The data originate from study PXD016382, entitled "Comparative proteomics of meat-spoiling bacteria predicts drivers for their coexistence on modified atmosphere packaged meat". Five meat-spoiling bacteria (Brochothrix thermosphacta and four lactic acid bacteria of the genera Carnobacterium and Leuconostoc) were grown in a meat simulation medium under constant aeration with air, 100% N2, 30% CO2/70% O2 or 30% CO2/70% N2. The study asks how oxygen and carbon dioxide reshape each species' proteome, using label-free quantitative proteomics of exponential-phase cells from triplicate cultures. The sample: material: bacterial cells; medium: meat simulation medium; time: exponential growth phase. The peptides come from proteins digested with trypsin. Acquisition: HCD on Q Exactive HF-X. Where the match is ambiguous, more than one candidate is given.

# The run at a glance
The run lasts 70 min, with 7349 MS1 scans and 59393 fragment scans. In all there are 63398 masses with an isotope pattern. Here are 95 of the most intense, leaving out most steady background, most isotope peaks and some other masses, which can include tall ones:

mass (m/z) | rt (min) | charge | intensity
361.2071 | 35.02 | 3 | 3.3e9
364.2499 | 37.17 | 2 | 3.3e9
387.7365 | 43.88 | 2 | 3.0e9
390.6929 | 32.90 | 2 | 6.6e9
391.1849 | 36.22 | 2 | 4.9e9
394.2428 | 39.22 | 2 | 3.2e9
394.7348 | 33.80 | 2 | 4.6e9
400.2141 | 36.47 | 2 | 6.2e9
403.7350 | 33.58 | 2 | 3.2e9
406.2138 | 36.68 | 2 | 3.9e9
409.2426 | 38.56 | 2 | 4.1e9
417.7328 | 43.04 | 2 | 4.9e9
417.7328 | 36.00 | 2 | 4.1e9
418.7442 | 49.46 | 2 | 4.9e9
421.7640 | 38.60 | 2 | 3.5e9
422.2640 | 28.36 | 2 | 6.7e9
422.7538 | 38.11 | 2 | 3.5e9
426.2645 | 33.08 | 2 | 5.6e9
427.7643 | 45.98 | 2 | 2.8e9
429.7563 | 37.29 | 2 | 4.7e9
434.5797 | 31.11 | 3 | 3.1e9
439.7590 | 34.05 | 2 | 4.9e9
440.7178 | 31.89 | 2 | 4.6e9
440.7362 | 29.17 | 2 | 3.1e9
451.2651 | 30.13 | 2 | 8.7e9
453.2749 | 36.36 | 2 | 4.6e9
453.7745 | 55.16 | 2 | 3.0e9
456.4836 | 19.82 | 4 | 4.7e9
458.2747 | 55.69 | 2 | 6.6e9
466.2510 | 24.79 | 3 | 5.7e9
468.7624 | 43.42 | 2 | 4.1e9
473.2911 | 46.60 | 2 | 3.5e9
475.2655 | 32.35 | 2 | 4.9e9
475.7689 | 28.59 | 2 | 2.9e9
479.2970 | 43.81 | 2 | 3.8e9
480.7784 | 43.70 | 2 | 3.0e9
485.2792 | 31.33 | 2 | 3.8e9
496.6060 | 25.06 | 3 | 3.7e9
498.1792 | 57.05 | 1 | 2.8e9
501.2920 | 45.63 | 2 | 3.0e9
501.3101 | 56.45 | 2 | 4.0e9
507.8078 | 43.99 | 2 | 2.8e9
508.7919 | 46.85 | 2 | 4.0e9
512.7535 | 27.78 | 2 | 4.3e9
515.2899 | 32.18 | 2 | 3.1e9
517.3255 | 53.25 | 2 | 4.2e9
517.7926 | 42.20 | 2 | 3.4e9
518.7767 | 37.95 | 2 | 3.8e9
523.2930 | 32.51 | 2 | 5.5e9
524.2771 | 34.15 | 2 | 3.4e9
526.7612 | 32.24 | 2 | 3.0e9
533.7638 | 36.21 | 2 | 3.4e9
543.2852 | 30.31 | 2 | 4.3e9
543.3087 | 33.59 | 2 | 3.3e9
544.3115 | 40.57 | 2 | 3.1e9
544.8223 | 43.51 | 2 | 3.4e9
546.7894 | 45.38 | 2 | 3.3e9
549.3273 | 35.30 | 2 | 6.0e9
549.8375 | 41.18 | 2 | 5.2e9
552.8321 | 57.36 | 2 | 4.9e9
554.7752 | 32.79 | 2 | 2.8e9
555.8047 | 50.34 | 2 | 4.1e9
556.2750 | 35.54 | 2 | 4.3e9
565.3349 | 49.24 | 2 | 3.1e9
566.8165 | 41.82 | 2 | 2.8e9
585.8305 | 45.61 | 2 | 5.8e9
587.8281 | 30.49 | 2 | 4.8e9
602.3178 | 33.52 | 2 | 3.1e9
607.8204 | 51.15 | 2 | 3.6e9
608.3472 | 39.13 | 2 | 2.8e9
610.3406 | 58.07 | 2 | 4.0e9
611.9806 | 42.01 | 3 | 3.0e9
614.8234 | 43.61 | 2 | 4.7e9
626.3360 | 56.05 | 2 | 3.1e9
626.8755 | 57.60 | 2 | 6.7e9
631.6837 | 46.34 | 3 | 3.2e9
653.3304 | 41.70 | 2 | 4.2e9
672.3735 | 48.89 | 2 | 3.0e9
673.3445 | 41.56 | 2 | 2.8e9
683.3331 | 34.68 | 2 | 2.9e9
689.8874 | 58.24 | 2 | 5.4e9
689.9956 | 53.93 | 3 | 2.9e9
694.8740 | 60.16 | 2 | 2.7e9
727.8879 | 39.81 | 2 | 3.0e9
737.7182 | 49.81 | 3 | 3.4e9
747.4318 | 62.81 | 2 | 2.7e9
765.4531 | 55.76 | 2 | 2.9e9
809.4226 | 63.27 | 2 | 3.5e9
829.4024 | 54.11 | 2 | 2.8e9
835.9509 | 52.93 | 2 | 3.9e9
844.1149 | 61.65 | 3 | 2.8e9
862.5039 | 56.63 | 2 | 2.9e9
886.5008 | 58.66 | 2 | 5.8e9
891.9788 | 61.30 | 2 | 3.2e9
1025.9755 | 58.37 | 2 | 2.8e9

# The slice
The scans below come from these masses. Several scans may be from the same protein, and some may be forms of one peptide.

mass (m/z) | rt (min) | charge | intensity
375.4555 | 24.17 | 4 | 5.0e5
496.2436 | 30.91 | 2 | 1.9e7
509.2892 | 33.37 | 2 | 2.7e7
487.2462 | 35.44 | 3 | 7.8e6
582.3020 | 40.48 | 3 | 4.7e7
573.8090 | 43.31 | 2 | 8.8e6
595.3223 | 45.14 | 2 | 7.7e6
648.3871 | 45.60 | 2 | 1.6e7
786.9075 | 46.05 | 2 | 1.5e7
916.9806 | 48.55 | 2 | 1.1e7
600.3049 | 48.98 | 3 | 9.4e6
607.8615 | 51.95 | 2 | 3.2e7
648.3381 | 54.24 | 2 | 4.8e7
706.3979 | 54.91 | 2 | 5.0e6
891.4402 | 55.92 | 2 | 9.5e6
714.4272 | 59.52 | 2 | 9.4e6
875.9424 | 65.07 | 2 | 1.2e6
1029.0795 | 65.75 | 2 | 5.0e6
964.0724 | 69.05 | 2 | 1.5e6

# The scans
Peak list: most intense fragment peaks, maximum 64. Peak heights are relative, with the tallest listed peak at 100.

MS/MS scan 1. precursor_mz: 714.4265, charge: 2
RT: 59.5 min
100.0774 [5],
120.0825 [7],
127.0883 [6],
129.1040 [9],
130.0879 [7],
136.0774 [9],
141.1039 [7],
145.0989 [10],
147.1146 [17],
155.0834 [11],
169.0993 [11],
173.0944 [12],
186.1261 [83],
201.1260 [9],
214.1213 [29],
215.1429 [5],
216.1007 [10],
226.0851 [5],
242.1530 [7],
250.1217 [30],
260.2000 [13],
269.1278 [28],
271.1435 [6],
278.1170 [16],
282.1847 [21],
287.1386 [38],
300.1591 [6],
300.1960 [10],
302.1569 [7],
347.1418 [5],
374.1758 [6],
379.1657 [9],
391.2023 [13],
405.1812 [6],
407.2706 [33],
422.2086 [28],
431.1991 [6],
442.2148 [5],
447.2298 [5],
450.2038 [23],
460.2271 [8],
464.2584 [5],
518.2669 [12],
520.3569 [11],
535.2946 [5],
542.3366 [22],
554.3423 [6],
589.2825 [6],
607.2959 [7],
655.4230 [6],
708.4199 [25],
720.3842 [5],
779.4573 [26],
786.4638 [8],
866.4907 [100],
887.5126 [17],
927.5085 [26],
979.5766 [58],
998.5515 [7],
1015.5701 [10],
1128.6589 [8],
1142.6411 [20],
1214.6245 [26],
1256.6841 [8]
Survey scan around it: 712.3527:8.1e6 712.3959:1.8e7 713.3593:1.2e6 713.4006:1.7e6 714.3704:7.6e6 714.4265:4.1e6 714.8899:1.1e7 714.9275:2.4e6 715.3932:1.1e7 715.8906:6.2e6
Peak assignments: 147.1146 = y1 +K, 260.2000 = y2 +L, 542.3366 = y5 +PNA, 655.4230 = y6 +L, 786.4638 = y7 +M, 887.5126 = y8 +T, 1015.5701 = y9 +Q, 1128.6589 = y10 +L, 201.1260 = b2 +IS, 300.1960 = b3 +V, 129.1040 = y1-H2O, 130.0879 = y1-NH3, 998.5515 = y9-NH3, 282.1847 = b3-H2O
Candidate: ISVLQTMLPNALK
P(correct): 0.99
Another precursor seems to contribute: ATNYLSAGMIFLK, charge 2, m/z 714.89; its peaks: 173.0944 = b2, 287.1386 = b3, 407.2706 = y3, 450.2038 = b4, 520.3569 = y4, 708.4199 = y6, 779.4573 = y7, 866.4907 = y8, 979.5766 = y9, 1142.6411 = y10, 1256.6841 = y11

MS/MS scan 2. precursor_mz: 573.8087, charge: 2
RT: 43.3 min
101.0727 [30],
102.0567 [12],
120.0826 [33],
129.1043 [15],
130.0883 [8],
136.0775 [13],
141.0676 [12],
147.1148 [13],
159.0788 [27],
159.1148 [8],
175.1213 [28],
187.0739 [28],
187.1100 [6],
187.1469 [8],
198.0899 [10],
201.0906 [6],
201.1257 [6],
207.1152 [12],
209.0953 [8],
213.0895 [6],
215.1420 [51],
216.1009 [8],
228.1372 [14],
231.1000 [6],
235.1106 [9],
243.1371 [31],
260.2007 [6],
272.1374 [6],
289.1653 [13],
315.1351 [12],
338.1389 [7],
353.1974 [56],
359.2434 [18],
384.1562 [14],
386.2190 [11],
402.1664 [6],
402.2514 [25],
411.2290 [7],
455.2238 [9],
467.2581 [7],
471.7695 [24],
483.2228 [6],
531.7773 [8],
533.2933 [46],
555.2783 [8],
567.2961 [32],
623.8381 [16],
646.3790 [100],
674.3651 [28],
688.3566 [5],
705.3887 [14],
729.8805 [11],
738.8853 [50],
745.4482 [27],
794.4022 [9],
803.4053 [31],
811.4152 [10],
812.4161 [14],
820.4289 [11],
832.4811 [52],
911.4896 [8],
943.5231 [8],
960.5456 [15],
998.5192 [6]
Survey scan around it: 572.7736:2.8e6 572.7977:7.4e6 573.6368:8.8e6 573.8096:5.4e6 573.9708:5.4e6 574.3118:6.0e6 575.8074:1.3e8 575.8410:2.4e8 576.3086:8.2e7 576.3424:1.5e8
Peak assignments: 175.1213 = y1 +R, 289.1653 = y2 +N, 402.2514 = y3 +L, 533.2933 = y4 +M, 646.3790 = y5 +L, 745.4482 = y6 +V, 832.4811 = y7 +S, 960.5456 = y8 +Q, 187.0739 = b2 +GE, 315.1351 = b3 +Q, 402.1664 = b4 +S, 272.1374 = y2-NH3, 943.5231 = y8-NH3, 471.7695 = y8-H2O++, 384.1562 = b4-H2O, 483.2228 = b5-H2O, 159.0788 = a2, 101.0727 = immonium Q, 102.0567 = immonium E
Candidate: GEQSVLMLNR
P(correct): 0.99

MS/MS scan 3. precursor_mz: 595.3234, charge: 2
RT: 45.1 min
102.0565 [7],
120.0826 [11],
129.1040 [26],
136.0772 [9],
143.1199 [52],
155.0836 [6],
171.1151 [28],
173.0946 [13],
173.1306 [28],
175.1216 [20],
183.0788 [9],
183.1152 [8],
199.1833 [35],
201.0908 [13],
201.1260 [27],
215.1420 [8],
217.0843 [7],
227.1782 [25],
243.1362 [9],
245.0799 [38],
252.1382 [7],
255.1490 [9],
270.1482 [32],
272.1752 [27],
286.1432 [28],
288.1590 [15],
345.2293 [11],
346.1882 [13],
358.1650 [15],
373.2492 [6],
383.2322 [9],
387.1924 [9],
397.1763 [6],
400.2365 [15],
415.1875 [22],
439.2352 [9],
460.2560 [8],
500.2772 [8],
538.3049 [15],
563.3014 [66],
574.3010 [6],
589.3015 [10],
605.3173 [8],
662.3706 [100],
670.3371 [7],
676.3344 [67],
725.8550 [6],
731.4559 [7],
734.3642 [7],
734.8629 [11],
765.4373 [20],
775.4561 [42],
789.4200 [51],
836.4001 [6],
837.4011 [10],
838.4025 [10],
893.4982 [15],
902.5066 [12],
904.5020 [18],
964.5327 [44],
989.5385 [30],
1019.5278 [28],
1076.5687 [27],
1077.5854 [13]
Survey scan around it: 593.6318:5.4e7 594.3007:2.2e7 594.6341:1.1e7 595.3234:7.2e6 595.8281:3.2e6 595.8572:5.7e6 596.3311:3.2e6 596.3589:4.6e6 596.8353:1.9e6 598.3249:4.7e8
Peak assignments: 175.1216 = y1 +R, 272.1752 = y2 +P, 400.2365 = y3 +Q, 563.3014 = y4 +Y, 662.3706 = y5 +V, 775.4561 = y6 +I, 904.5020 = y7 +E, 1019.5278 = y8 +D, 171.1151 = b2 +GL, 286.1432 = b3 +D, 415.1875 = b4 +E, 255.1490 = y2-NH3, 397.1763 = b4-H2O, 143.1199 = a2, 387.1924 = a4, 358.1650 = int LDE, 102.0565 = immonium E, 136.0772 = immonium Y
Candidate: GLDEIVYQPR
P(correct): 0.99
Another precursor seems to contribute: ISSLLSEDVAR, charge 2, m/z 595.34; its peaks: 201.1260 = b2, 288.1590 = b3, 345.2293 = y3, 460.2560 = y4, 589.3015 = y5, 676.3344 = y6, 789.4200 = y7, 902.5066 = y8, 989.5385 = y9, 1076.5687 = y10

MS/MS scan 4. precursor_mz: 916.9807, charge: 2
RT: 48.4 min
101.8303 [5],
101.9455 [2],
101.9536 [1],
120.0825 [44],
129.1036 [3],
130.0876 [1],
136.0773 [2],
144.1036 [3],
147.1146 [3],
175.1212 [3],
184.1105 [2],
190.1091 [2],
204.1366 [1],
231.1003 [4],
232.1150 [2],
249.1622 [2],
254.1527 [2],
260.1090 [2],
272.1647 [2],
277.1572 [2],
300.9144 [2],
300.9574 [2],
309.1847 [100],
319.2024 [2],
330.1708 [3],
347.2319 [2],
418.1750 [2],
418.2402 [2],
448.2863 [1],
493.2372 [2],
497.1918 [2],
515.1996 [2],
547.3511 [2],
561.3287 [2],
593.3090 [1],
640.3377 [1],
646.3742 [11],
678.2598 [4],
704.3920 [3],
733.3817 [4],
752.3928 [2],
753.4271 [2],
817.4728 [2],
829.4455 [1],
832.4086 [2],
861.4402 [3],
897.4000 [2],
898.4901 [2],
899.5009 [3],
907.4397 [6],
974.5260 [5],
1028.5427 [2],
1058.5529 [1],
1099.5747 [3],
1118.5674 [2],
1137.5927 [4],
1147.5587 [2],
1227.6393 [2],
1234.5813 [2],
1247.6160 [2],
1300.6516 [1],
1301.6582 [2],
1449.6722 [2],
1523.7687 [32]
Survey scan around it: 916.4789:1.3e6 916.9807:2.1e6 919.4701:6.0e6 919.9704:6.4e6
Peak assignments: 147.1146 = y1 +K, 204.1366 = y2 +G, 593.3090 = y5 +FNQ, 829.4455 = y7 +HV, 1028.5427 = y9 +AQ, 1099.5747 = y10 +A, 1227.6393 = y11 +Q, 752.3928 = y13++ +YL, 231.1003 = b2 +TE, 330.1708 = b3 +V, 493.2372 = b4 +Y, 129.1036 = y1-H2O, 130.0876 = y1-NH3, 120.0825 = immonium F, 136.0773 = immonium Y
Candidate: TEVYLQAAQHVFNQGK
P(correct): 0.99

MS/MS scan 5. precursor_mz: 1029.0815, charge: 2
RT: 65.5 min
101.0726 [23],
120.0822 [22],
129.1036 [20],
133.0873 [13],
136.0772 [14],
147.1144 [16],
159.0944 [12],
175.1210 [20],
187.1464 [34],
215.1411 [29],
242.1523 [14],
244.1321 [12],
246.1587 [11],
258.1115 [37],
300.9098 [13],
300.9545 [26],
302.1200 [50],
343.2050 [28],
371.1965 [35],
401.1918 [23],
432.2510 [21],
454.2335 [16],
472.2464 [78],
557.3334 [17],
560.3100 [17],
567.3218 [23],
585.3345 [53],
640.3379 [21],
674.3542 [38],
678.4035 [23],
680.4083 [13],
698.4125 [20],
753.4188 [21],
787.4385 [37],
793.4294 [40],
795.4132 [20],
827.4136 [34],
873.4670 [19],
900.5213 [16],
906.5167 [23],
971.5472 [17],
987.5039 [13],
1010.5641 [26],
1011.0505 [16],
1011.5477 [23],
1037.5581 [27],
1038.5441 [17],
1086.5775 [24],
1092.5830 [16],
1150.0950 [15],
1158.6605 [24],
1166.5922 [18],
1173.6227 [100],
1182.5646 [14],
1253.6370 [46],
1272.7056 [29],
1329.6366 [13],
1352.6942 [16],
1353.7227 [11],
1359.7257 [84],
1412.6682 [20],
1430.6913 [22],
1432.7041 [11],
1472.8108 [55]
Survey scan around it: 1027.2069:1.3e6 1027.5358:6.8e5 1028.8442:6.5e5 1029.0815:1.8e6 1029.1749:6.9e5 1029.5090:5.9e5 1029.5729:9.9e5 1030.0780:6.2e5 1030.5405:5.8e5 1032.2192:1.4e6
Peak assignments: 147.1144 = y1 +K, 432.2510 = y4 +GVE, 560.3100 = y5 +Q, 674.3542 = y6 +N, 787.4385 = y7 +L, 900.5213 = y8 +I, 1173.6227 = y11 +SDA, 1359.7257 = y13 +SV, 1472.8108 = y14 +I, 215.1411 = b2 +TL, 343.2050 = b3 +Q, 472.2464 = b4 +E, 585.3345 = b5 +I, 698.4125 = b6 +I, 971.5472 = b9 +SVS, 1086.5775 = b10 +D, 129.1036 = y1-H2O, 454.2335 = b4-H2O, 567.3218 = b5-H2O, 680.4083 = b6-H2O, 187.1464 = a2, 557.3334 = a5, 242.1523 = int LQ, 258.1115 = int QE, 371.1965 = int LQE, 101.0726 = immonium Q
Candidate: TLQEIISVSDAILNQGVEK
P(correct): 0.90

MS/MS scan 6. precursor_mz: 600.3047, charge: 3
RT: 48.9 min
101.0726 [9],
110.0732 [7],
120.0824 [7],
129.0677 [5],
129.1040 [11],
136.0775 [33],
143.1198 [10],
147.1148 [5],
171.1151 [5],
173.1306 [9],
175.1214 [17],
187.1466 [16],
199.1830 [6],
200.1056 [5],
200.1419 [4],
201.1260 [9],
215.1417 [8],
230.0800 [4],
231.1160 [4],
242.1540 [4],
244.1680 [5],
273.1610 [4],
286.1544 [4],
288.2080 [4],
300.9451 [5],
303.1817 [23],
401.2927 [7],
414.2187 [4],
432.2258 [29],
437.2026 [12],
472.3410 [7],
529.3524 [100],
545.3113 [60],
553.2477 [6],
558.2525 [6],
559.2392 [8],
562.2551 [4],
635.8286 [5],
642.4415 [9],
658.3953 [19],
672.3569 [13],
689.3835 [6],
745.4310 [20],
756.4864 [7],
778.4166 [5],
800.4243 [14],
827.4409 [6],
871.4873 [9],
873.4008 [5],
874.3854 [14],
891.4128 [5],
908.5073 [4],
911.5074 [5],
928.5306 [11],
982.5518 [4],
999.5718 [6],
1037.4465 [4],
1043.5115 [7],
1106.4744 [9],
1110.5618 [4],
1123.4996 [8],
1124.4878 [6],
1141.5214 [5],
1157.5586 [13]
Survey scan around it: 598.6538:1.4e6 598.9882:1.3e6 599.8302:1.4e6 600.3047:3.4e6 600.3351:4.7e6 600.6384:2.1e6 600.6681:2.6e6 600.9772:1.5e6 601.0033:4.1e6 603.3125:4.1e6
Peak assignments: 175.1214 = y1 +R, 303.1817 = y2 +Q, 432.2258 = y3 +E, 545.3113 = y4 +I, 273.1610 = y4++, 658.3953 = y5 +I, 745.4310 = y6 +S, 1110.5618 = y9 +SDY, 891.4128 = b7, 286.1544 = y2-NH3, 414.2187 = y3-H2O, 558.2525 = b4-H2O, 559.2392 = b4-NH3, 873.4008 = b7-H2O, 874.3854 = b7-NH3, 437.2026 = b7-H2O++, 1037.4465 = b8-NH3, 1123.4996 = b9-H2O, 1124.4878 = b9-NH3, 562.2551 = b9-H2O++, 101.0726 = a1, 173.1306 = int LS-CO, 201.1260 = int LS, 110.0732 = immonium H, 120.0824 = immonium F, 136.0775 = immonium Y
Candidate: QFYHLSDYSIIEQR
P(correct): 0.99
Another precursor seems to contribute: KTLEEAQAGDNIGALLR, charge 3, m/z 600.33; its peaks: 288.2080 = y2, 401.2927 = y3, 529.3524 = y5, 642.4415 = y6, 756.4864 = y7, 800.4243 = b7, 928.5306 = y9, 999.5718 = y10, 1043.5115 = b10, 1157.5586 = b11

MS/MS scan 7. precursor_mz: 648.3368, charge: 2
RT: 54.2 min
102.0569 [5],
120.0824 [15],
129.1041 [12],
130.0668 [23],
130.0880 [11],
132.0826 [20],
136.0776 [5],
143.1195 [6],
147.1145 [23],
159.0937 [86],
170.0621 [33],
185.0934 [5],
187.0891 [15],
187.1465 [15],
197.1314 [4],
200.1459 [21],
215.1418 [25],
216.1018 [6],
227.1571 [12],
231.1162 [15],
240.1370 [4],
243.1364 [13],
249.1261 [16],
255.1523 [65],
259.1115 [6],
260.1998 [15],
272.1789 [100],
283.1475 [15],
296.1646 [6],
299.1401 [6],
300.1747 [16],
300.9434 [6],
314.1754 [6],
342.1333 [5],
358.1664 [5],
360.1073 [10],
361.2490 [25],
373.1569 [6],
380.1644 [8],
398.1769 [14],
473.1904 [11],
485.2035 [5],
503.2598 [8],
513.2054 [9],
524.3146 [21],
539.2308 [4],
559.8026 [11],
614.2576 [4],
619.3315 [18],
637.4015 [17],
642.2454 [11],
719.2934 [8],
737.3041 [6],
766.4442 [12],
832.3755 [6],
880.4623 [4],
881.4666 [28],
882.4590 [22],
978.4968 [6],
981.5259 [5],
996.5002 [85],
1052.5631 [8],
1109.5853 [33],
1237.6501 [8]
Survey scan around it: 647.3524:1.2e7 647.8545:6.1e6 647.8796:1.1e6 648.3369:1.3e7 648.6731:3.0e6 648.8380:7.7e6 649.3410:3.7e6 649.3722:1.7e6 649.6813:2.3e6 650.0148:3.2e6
Peak assignments: 147.1145 = y1 +K, 260.1998 = y2 +I, 361.2490 = y3 +T, 524.3146 = y4 +Y, 637.4015 = y5 +L, 766.4442 = y6 +E, 881.4666 = y7 +D, 996.5002 = y8 +D, 1109.5853 = y9 +L, 300.1747 = b2 +WL, 129.1041 = y1-H2O, 130.0880 = y1-NH3, 978.4968 = y8-H2O, 272.1789 = a2, 187.1465 = int TI-CO, 197.1314 = int TI-H2O, 215.1418 = int TI, 243.1364 = int EL, 358.1664 = int DEL, 360.1073 = int DDE, 473.1904 = int LDDE, 102.0569 = immonium E, 136.0776 = immonium Y, 159.0937 = immonium W
Candidate: WLDDELYTIK
P(correct): 0.99

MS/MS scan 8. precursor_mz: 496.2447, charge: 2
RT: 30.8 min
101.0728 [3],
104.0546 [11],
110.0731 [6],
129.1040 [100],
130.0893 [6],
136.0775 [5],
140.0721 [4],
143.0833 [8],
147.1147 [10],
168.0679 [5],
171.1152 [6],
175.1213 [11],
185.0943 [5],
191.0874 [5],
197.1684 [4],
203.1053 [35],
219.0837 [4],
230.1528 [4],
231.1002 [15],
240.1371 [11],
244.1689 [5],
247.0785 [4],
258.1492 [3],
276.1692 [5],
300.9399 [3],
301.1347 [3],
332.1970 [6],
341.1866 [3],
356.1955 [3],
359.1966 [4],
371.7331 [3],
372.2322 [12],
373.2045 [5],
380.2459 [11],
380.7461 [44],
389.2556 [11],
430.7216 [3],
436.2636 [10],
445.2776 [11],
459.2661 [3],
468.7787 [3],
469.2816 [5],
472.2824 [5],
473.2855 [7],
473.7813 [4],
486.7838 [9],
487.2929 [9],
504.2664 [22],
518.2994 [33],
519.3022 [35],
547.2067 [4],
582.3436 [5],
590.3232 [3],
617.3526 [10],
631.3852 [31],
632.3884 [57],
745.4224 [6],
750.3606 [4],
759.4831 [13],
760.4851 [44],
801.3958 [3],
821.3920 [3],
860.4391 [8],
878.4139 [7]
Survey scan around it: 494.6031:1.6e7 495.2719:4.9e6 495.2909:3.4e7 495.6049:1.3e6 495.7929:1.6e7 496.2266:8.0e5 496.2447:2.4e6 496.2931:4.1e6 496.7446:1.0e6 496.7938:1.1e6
Peak assignments: 147.1147 = y1 +K, 332.1970 = y3 +GQ, 445.2776 = y4 +I, 582.3436 = y5 +H, 373.2045 = y6++ +Y, 860.4391 = y7 +D, 430.7216 = y7++, 247.0785 = b2 +MD, 547.2067 = b4 +YH, 129.1040 = y1-H2O, 130.0893 = y1-NH3, 258.1492 = y2-NH3, 219.0837 = a2, 101.0728 = immonium Q, 104.0546 = immonium M, 110.0731 = immonium H, 136.0775 = immonium Y
Candidate: MDYHIGQK
P(correct): 0.90
Another precursor seems to contribute: TEKIELTR, charge 2, m/z 495.29; its peaks: 175.1213 = y1, 231.1002 = b2, 276.1692 = y2, 359.1966 = b3, 389.2556 = y3, 472.2824 = b4, 518.2994 = y4, 631.3852 = y5, 759.4831 = y6

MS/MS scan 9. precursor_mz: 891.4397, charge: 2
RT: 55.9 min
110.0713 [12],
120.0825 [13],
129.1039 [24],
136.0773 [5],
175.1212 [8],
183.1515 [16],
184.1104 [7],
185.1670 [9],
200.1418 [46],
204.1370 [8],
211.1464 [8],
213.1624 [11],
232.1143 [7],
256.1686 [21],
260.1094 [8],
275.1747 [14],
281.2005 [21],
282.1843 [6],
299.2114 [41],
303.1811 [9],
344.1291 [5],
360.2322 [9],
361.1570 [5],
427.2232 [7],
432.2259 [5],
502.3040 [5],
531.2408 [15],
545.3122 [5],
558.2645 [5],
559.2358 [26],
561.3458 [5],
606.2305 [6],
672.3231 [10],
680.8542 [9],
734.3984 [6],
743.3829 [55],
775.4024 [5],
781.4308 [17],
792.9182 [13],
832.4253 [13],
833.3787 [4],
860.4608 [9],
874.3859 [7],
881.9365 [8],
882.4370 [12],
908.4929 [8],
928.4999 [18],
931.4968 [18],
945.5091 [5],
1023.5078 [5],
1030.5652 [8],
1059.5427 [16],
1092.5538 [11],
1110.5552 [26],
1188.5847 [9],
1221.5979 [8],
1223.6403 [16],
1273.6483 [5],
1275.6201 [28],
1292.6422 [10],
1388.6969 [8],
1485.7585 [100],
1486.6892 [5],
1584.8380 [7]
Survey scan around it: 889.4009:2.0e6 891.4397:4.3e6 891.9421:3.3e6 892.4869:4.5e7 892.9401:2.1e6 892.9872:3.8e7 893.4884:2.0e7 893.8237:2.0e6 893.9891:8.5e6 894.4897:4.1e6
Relative to scan 6, this peptide measures about 17.03 Da lighter. Recurring here: scan 6's y1, y2, y3, y4 and y9. Moved by the same mass: that scan's b7 to 874.3859.
Peak assignments: 175.1212 = y1 +R, 303.1811 = y2 +Q, 432.2259 = y3 +E, 545.3122 = y4 +I, 908.4929 = y7 +YSI, 1110.5552 = y9 +SD, 1223.6403 = y10 +L, 680.8542 = y11++ +H, 559.2358 = b4, 672.3231 = b5 +L, 874.3859 = b7 +SD, 1092.5538 = y9-H2O, 531.2408 = a4, 882.4370 = precursor-H2O++, 110.0713 = immonium H, 120.0825 = immonium F, 136.0773 = immonium Y
Candidate: [Gln->pyro-Glu]-QFYHLSDYSIIEQR
P(correct): 0.99
Another precursor seems to contribute: QMTFDQVASEAANIAGK, charge 2, m/z 890.94; its peaks: 204.1370 = y2, 260.1094 = b2, 275.1747 = y3, 361.1570 = b3, 502.3040 = y5, 860.4608 = y9, 931.4968 = y10, 1030.5652 = y11, 1273.6483 = y13

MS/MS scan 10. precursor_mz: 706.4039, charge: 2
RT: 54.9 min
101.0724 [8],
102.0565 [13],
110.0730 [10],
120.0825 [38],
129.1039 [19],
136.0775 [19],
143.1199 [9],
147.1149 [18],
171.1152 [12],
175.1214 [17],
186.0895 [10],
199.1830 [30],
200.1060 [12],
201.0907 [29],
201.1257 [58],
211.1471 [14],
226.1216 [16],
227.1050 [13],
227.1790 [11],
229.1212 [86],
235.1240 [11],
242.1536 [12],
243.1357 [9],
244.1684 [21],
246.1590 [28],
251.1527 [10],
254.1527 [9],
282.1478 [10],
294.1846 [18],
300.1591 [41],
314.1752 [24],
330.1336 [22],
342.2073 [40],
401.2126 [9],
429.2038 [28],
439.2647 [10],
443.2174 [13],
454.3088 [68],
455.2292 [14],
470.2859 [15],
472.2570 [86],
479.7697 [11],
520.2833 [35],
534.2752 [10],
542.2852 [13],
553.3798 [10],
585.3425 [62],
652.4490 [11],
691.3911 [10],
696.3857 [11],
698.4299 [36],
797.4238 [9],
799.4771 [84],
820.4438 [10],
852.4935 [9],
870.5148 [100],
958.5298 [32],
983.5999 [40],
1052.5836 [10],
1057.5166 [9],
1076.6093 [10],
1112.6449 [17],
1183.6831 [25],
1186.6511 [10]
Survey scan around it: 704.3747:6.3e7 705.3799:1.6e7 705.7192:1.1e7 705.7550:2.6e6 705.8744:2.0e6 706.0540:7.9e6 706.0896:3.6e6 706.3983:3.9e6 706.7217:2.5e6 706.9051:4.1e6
Peak assignments: 175.1214 = y1 +R, 246.1590 = y2 +A, 472.2570 = y4 +PE, 585.3425 = y5 +L, 698.4299 = y6 +L, 799.4771 = y7 +T, 870.5148 = y8 +A, 983.5999 = y9 +L, 1112.6449 = y10 +E, 1183.6831 = y11 +A, 229.1212 = b2 +VE, 300.1591 = b3 +A, 429.2038 = b4 +E, 542.2852 = b5 +L, 455.2292 = y4-NH3, 282.1478 = b3-H2O, 201.1257 = a2, 199.1830 = int LL-CO, 201.0907 = int EA, 211.1471 = int LP, 227.1050 = int PE, 227.1790 = int LL, 243.1357 = int EL, 314.1752 = int AEL, 330.1336 = int EAE, 443.2174 = int EAEL, 102.0565 = immonium E
Candidate: VEAELATLLPEAR
P(correct): 0.99

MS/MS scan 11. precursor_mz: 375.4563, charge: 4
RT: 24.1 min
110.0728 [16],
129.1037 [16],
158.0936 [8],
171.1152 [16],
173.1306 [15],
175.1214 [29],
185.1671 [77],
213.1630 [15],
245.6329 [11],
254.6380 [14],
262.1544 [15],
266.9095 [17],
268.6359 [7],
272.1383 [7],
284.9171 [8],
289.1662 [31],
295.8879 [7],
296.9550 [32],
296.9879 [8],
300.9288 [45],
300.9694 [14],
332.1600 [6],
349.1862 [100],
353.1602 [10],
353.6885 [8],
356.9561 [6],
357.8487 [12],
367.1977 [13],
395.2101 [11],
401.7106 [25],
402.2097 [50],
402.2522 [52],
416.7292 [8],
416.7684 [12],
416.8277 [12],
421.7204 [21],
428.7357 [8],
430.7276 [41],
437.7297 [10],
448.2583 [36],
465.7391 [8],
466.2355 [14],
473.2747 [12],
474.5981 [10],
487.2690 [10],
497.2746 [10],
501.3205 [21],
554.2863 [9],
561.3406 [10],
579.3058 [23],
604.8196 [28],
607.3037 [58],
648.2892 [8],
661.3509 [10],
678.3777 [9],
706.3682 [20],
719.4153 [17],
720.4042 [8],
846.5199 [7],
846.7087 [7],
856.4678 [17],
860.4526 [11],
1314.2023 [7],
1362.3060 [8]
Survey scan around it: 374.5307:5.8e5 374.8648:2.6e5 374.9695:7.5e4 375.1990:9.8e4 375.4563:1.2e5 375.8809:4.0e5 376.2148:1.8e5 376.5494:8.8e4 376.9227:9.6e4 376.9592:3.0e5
Peak assignments: none made
Candidate: no confident match

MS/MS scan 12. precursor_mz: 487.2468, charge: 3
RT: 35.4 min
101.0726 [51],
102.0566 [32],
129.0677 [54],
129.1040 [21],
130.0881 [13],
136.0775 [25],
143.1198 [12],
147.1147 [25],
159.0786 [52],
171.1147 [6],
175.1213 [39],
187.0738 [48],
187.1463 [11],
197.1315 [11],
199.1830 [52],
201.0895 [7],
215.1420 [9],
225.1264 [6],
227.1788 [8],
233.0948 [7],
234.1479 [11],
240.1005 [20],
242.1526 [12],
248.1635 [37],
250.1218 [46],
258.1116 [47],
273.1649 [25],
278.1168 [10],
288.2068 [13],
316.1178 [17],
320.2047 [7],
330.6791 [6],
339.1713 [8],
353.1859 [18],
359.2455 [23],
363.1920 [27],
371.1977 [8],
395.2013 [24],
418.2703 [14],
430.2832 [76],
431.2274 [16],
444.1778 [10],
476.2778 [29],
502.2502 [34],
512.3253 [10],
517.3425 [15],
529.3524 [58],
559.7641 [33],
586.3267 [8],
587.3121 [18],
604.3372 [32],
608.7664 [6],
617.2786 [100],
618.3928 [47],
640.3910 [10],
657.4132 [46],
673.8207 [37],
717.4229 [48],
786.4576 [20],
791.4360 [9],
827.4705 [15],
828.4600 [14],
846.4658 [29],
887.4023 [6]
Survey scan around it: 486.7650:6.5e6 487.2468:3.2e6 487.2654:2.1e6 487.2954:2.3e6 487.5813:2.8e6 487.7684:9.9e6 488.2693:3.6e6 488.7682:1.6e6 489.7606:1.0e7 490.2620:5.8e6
Peak assignments: 175.1213 = y1 +R, 273.1649 = y4++ +VRD, 330.6791 = y5++ +D, 395.2013 = y6++ +E, 502.2502 = y8++ +VD, 559.7641 = y9++ +D, 617.2786 = y10++ +D, 673.8207 = y11++ +I, 227.1788 = b2 +II, 887.4023 = y7-NH3, 608.7664 = y10-NH3++, 199.1830 = a2, 102.0566 = immonium E
Candidate: IIDDVDEDVRDR
P(correct): 0.99
Another precursor seems to contribute: DAEQVAALR, charge 2, m/z 486.77; its peaks: 187.0738 = b2, 288.2068 = y2, 316.1178 = b3, 359.2455 = y3, 430.2832 = y4, 444.1778 = b4, 529.3524 = y5, 657.4132 = y6, 786.4576 = y7

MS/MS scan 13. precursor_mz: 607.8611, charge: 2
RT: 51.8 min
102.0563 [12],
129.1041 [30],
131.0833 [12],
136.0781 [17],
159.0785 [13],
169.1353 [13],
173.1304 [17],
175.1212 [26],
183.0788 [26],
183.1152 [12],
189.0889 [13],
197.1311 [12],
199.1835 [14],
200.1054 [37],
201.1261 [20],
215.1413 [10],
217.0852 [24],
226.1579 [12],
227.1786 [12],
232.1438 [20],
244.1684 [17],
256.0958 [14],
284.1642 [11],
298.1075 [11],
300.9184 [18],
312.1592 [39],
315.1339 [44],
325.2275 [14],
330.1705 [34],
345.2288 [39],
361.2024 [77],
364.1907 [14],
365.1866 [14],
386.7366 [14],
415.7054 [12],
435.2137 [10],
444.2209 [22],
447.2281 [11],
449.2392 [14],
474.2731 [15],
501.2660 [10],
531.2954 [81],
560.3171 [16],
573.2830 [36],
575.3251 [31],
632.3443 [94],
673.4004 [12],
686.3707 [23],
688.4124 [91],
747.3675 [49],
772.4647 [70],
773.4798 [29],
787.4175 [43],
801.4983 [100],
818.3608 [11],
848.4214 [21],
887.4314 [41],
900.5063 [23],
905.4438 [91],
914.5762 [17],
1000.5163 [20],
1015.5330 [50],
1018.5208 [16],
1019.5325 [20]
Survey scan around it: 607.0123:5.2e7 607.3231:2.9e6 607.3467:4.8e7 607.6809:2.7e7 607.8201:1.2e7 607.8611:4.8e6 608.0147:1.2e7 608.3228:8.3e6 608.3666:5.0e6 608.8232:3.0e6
Peak assignments: 449.2392 = y4, 772.4647 = y7 +PLL, 386.7366 = y7++, 201.1261 = b2 +LS, 330.1705 = b3 +E, 129.1041 = y1-H2O, 183.1152 = b2-H2O, 312.1592 = b3-H2O, 173.1304 = a2, 102.0563 = immonium E
Candidate: LSELPLLTNSK
P(correct): 0.90
Another precursor seems to contribute: KPVSYLLLGTDTGELGR, charge 3, m/z 607.01; its peaks: 175.1212 = y1, 226.1579 = b2, 232.1438 = y2, 325.2275 = b3, 345.2288 = y3, 474.2731 = y4, 531.2954 = y5, 575.3251 = b5, 632.3443 = y6, 688.4124 = b6, 747.3675 = y7, 801.4983 = b7, 848.4214 = y8, 905.4438 = y9, 914.5762 = b8

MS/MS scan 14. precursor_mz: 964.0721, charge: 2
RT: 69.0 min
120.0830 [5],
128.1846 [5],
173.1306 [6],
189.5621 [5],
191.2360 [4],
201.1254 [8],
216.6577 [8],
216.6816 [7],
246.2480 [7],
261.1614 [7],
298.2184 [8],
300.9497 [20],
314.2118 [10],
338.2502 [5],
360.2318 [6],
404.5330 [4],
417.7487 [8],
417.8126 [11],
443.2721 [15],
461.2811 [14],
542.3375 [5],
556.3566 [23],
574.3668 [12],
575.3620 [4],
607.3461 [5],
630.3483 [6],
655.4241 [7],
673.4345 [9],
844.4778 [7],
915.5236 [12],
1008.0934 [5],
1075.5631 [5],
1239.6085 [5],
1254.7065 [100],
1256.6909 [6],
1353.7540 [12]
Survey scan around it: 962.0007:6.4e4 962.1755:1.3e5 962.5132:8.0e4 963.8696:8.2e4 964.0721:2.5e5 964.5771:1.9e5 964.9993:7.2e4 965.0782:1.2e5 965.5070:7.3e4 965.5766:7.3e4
Peak assignments: 630.3483 = y5, 844.4778 = y7 +LT, 915.5236 = y8 +A, 1254.7065 = y11 +PEI, 1353.7540 = y12 +V, 201.1254 = b2 +TV, 314.2118 = b3 +L, 461.2811 = b4 +F, 574.3668 = b5 +L, 673.4345 = b6 +V, 443.2721 = b4-H2O, 556.3566 = b5-H2O, 655.4241 = b6-H2O, 173.1306 = a2, 261.1614 = int LF, 298.2184 = int IAL, 360.2318 = int VLF, 120.0830 = immonium F
Candidate: TVLFLVPEIALTPQMVR
P(correct): 0.99

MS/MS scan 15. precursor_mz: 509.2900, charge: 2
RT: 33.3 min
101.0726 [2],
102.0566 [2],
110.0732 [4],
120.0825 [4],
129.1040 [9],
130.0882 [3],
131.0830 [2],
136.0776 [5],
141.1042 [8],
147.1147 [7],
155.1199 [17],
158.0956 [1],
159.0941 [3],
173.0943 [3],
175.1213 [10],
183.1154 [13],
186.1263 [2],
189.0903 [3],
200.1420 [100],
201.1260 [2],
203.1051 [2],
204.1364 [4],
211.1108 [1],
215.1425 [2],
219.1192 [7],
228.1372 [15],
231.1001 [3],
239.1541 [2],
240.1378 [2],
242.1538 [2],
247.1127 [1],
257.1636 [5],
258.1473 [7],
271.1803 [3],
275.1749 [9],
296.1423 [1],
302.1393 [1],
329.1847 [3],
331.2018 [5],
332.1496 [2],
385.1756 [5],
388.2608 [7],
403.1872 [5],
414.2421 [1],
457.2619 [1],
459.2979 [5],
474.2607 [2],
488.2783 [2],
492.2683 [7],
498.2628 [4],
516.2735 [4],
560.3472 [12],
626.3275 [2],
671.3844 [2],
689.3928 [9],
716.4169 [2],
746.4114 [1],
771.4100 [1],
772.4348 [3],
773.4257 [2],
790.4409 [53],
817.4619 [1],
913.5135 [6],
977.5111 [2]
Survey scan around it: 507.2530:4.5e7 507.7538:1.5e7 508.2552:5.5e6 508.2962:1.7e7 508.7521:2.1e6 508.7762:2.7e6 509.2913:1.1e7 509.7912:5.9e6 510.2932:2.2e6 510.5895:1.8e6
Peak assignments: 147.1147 = y1 +K, 275.1749 = y2 +Q, 388.2608 = y3 +L, 459.2979 = y4 +A, 560.3472 = y5 +T, 689.3928 = y6 +E, 790.4409 = y7 +T, 228.1372 = b2 +NI, 329.1847 = b3 +T, 129.1040 = y1-H2O, 130.0882 = y1-NH3, 257.1636 = y2-H2O, 258.1473 = y2-NH3, 671.3844 = y6-H2O, 772.4348 = y7-H2O, 211.1108 = b2-NH3, 200.1420 = a2, 173.0943 = int TA, 203.1051 = int TE-CO, 215.1425 = int IT, 231.1001 = int TE, 242.1538 = int LQ, 302.1393 = int ETA, 332.1496 = int TET, 403.1872 = int TETA, 414.2421 = int TALQ, 101.0726 = immonium Q, 102.0566 = immonium E
Candidate: NITETALQK
P(correct): 0.99

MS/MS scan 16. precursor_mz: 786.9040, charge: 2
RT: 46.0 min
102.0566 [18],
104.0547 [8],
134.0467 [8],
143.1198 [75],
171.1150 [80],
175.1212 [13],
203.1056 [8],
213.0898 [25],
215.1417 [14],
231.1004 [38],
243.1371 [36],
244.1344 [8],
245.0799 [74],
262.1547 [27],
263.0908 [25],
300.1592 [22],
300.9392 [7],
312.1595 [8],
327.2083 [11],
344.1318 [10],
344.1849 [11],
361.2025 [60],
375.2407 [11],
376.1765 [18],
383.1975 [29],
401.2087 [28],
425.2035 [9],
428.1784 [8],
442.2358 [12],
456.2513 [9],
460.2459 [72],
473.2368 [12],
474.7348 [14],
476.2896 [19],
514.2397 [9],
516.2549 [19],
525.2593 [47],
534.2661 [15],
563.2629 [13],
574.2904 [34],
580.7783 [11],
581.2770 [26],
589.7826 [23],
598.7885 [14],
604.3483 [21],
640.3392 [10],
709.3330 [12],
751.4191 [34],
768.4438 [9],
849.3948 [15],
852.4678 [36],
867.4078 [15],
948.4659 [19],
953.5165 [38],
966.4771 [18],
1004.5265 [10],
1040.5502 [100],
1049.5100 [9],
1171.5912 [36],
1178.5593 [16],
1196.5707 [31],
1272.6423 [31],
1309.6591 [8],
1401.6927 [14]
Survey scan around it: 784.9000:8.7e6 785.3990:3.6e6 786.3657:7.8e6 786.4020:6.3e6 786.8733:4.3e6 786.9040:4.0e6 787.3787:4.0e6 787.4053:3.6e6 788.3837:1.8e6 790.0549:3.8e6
Peak assignments: 175.1212 = y1 +R, 262.1547 = y2 +S, 375.2407 = y3 +I, 476.2896 = y4 +T, 604.3483 = y5 +Q, 751.4191 = y6 +F, 852.4678 = y7 +T, 953.5165 = y8 +T, 1040.5502 = y9 +S, 1171.5912 = y10 +M, 1272.6423 = y11 +T, 1401.6927 = y12 +E, 171.1150 = b2 +AV, 300.1592 = b3 +E, 401.2087 = b4 +T, 383.1975 = b4-H2O, 514.2397 = b5-H2O, 143.1198 = a2, 203.1056 = int TT, 213.0898 = int ET-H2O, 215.1417 = int TI, 231.1004 = int ET, 102.0566 = immonium E, 104.0547 = immonium M
Candidate: AVETMSTTFQTISR selected as M+1
P(correct): 0.99

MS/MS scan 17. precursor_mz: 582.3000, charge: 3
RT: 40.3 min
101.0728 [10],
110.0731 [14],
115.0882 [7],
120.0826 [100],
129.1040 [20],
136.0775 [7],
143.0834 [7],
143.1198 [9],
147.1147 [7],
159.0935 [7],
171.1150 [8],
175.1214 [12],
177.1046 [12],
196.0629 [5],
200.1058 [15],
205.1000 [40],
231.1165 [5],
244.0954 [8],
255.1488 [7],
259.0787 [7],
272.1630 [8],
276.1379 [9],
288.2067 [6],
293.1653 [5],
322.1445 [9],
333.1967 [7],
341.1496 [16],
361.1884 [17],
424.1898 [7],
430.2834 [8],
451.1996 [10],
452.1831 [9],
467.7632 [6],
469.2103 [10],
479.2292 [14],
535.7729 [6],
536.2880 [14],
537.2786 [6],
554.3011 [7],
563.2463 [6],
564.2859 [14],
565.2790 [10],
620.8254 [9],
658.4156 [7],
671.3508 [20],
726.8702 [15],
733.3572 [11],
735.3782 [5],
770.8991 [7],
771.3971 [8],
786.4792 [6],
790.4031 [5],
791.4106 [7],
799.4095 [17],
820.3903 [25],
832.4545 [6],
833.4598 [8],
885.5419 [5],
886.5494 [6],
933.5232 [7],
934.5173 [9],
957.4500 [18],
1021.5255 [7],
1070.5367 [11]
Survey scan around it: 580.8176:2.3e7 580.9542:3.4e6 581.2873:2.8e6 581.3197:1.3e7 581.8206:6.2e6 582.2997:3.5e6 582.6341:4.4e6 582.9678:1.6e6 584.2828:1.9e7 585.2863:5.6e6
Peak assignments: 175.1214 = y1 +R, 361.1884 = y3 +GE, 563.2463 = y5 +SD, 733.3572 = y7 +GL, 820.3903 = y8 +S, 957.4500 = y9 +H, 479.2292 = y9++, 1070.5367 = y10 +L, 535.7729 = y10++, 620.8254 = y12++ +AV, 671.3508 = y13++ +T, 735.3782 = y14++ +Q, 770.8991 = y15++ +A, 799.4095 = y16++ +G, 205.1000 = b2 +FG, 276.1379 = b3 +A, 726.8702 = y14-NH3++, 790.4031 = y16-H2O++, 177.1046 = a2, 143.1198 = int AV-CO, 171.1150 = int AV, 200.1058 = int AQ, 272.1630 = int TAV, 101.0728 = immonium Q, 110.0731 = immonium H, 120.0826 = immonium F, 771.3971 = y15++ isotope
Candidate: FGAQTAVLHSGLSDGER
P(correct): 0.99

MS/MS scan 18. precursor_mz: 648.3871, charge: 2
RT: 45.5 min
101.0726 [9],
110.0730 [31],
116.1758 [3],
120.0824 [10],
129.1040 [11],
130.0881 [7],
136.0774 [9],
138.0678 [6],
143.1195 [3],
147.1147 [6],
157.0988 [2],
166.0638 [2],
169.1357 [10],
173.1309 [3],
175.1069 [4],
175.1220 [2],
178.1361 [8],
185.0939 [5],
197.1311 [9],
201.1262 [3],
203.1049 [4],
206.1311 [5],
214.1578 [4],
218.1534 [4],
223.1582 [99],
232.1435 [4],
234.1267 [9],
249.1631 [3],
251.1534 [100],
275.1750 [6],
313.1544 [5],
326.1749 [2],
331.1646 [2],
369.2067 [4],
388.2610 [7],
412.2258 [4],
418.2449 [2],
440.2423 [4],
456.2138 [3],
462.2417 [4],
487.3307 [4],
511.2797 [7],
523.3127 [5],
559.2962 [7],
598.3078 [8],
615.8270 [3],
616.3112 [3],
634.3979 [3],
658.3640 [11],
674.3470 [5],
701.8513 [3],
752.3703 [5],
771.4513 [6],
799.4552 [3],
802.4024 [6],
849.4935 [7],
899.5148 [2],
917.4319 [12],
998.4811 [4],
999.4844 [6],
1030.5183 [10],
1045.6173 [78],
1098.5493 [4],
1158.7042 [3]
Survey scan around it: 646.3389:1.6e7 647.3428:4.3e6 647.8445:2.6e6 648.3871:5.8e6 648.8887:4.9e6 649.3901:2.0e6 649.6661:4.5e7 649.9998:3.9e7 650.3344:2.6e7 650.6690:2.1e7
Peak assignments: 147.1147 = y1 +K, 218.1534 = y2 +A, 275.1750 = y3 +G, 388.2610 = y4 +I, 487.3307 = y5 +V, 634.3979 = y6 +F, 849.4935 = y8 +SQ, 1045.6173 = y10 +PV, 523.3127 = y10++, 1158.7042 = y11 +L, 251.1534 = b2 +HL, 129.1040 = y1-H2O, 130.0881 = y1-NH3, 201.1262 = y2-NH3, 223.1582 = a2, 169.1357 = int PV-CO, 197.1311 = int PV, 412.2258 = int PVSQ, 462.2417 = int VSQF, 559.2962 = int PVSQF, 658.3640 = int PVSQFV, 101.0726 = immonium Q, 110.0730 = immonium H, 120.0824 = immonium F
Candidate: HLPVSQFVIGAK
P(correct): 0.99

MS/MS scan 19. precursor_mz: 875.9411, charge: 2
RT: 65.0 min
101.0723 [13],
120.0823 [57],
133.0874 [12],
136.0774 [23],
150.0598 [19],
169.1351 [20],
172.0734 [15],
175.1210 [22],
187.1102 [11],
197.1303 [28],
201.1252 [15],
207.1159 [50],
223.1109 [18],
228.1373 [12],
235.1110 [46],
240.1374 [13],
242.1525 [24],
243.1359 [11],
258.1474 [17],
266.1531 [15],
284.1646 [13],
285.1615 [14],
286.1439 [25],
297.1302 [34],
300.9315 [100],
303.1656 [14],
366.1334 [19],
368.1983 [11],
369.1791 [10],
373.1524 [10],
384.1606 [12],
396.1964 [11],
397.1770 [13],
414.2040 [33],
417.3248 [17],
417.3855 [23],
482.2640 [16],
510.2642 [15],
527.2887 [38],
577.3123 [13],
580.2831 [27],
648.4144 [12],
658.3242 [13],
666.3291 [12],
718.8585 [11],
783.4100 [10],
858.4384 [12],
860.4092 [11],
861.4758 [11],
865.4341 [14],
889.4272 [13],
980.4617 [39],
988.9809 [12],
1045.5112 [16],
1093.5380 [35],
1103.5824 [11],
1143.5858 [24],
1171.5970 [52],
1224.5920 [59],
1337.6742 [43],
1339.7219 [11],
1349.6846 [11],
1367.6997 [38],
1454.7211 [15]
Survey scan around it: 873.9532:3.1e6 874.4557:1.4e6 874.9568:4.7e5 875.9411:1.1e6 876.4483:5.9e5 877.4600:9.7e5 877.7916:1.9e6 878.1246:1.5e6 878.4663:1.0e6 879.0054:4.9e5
Peak assignments: 150.0598 = y1 +M, 297.1302 = y2 +F, 384.1606 = y3 +S, 580.2831 = y5 +PV, 865.4341 = y7 +RE, 980.4617 = y8 +D, 1093.5380 = y9 +I, 1224.5920 = y10 +M, 1337.6742 = y11 +L, 286.1439 = b3 +N[Deamidated]GL, 414.2040 = b4 +Q, 527.2887 = b5 +L, 658.3242 = b6 +M, 1171.5970 = b10, 1367.6997 = b12 +PV, 1454.7211 = b13 +S, 396.1964 = b4-H2O, 397.1770 = b4-NH3, 510.2642 = b5-NH3, 1349.6846 = b12-H2O, 718.8585 = b13-H2O++, 258.1474 = a3, 1339.7219 = a12, 169.1351 = int PV-CO, 187.1102 = int VS, 197.1303 = int PV, 207.1159 = int SF-CO, 235.1110 = int SF, 242.1525 = int LQ, 266.1531 = int PVS-H2O, 284.1646 = int PVS, 101.0723 = immonium Q, 120.0823 = immonium F
Candidate: N[Deamidated]GLQLMIDREPVSFM
P(correct): 0.65
Lower-ranked matches: NGLQ[Deamidated]LMIDREPVSFM, probability 0.10

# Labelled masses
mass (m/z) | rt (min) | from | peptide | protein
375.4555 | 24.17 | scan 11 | unknown | -
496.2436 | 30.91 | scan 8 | MDYHIGQK | General stress protein 13 (A0ABM9V3T2)
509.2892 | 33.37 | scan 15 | NITETALQK | Type I restriction endonuclease subunit R (A0A9Q3XUS9)
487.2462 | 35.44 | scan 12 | IIDDVDEDVRDR | priA
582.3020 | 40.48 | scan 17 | FGAQTAVLHSGLSDGER | priA
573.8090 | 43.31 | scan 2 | GEQSVLMLNR | priA
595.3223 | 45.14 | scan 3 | GLDEIVYQPR | priA
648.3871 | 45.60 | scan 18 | HLPVSQFVIGAK | Type I restriction endonuclease subunit R (A0A9Q3XUS9)
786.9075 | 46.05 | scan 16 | AVETMSTTFQTISR selected as M+1 | Type I restriction endonuclease subunit R (A0A9Q3XUS9)
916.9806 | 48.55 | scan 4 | TEVYLQAAQHVFNQGK | priA
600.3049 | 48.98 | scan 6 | QFYHLSDYSIIEQR | Type I restriction endonuclease subunit R (A0A9Q3XUS9)
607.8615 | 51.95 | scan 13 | LSELPLLTNSK | Type I restriction endonuclease subunit R (A0A9Q3XUS9)
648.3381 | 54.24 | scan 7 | WLDDELYTIK | Type I restriction endonuclease subunit R (A0A9Q3XUS9)
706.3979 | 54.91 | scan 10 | VEAELATLLPEAR | priA
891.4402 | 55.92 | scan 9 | [Gln->pyro-Glu]-QFYHLSDYSIIEQR | Type I restriction endonuclease subunit R (A0A9Q3XUS9)
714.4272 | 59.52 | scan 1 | ISVLQTMLPNALK | priA
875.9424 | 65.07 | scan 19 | N[Deamidated]GLQLMIDREPVSFM (uncertain) | priA, if the peptide is right
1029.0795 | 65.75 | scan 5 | TLQEIISVSDAILNQGVEK | priA
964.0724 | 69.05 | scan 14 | TVLFLVPEIALTPQMVR | priA

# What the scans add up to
- Scans 1, 2, 3, 4, 5, 10, 12, 14 and 17: 9 peptides of Replication restart protein PriA (priA, A0ABM9UZ25). These scans cover residues 100-112, 121-132, 136-145, 224-242, 304-336, 342-358, 494-503 and 570-582 of its 805 residues. Scan 19 may belong here too.
- Scans 6, 7, 9, 13, 15, 16 and 18: 6 peptides of Type I restriction endonuclease subunit R (C122C_1857, A0A9Q3XUS9). These scans cover residues 124-151, 159-170, 203-223 and 285-293 of its 309 residues.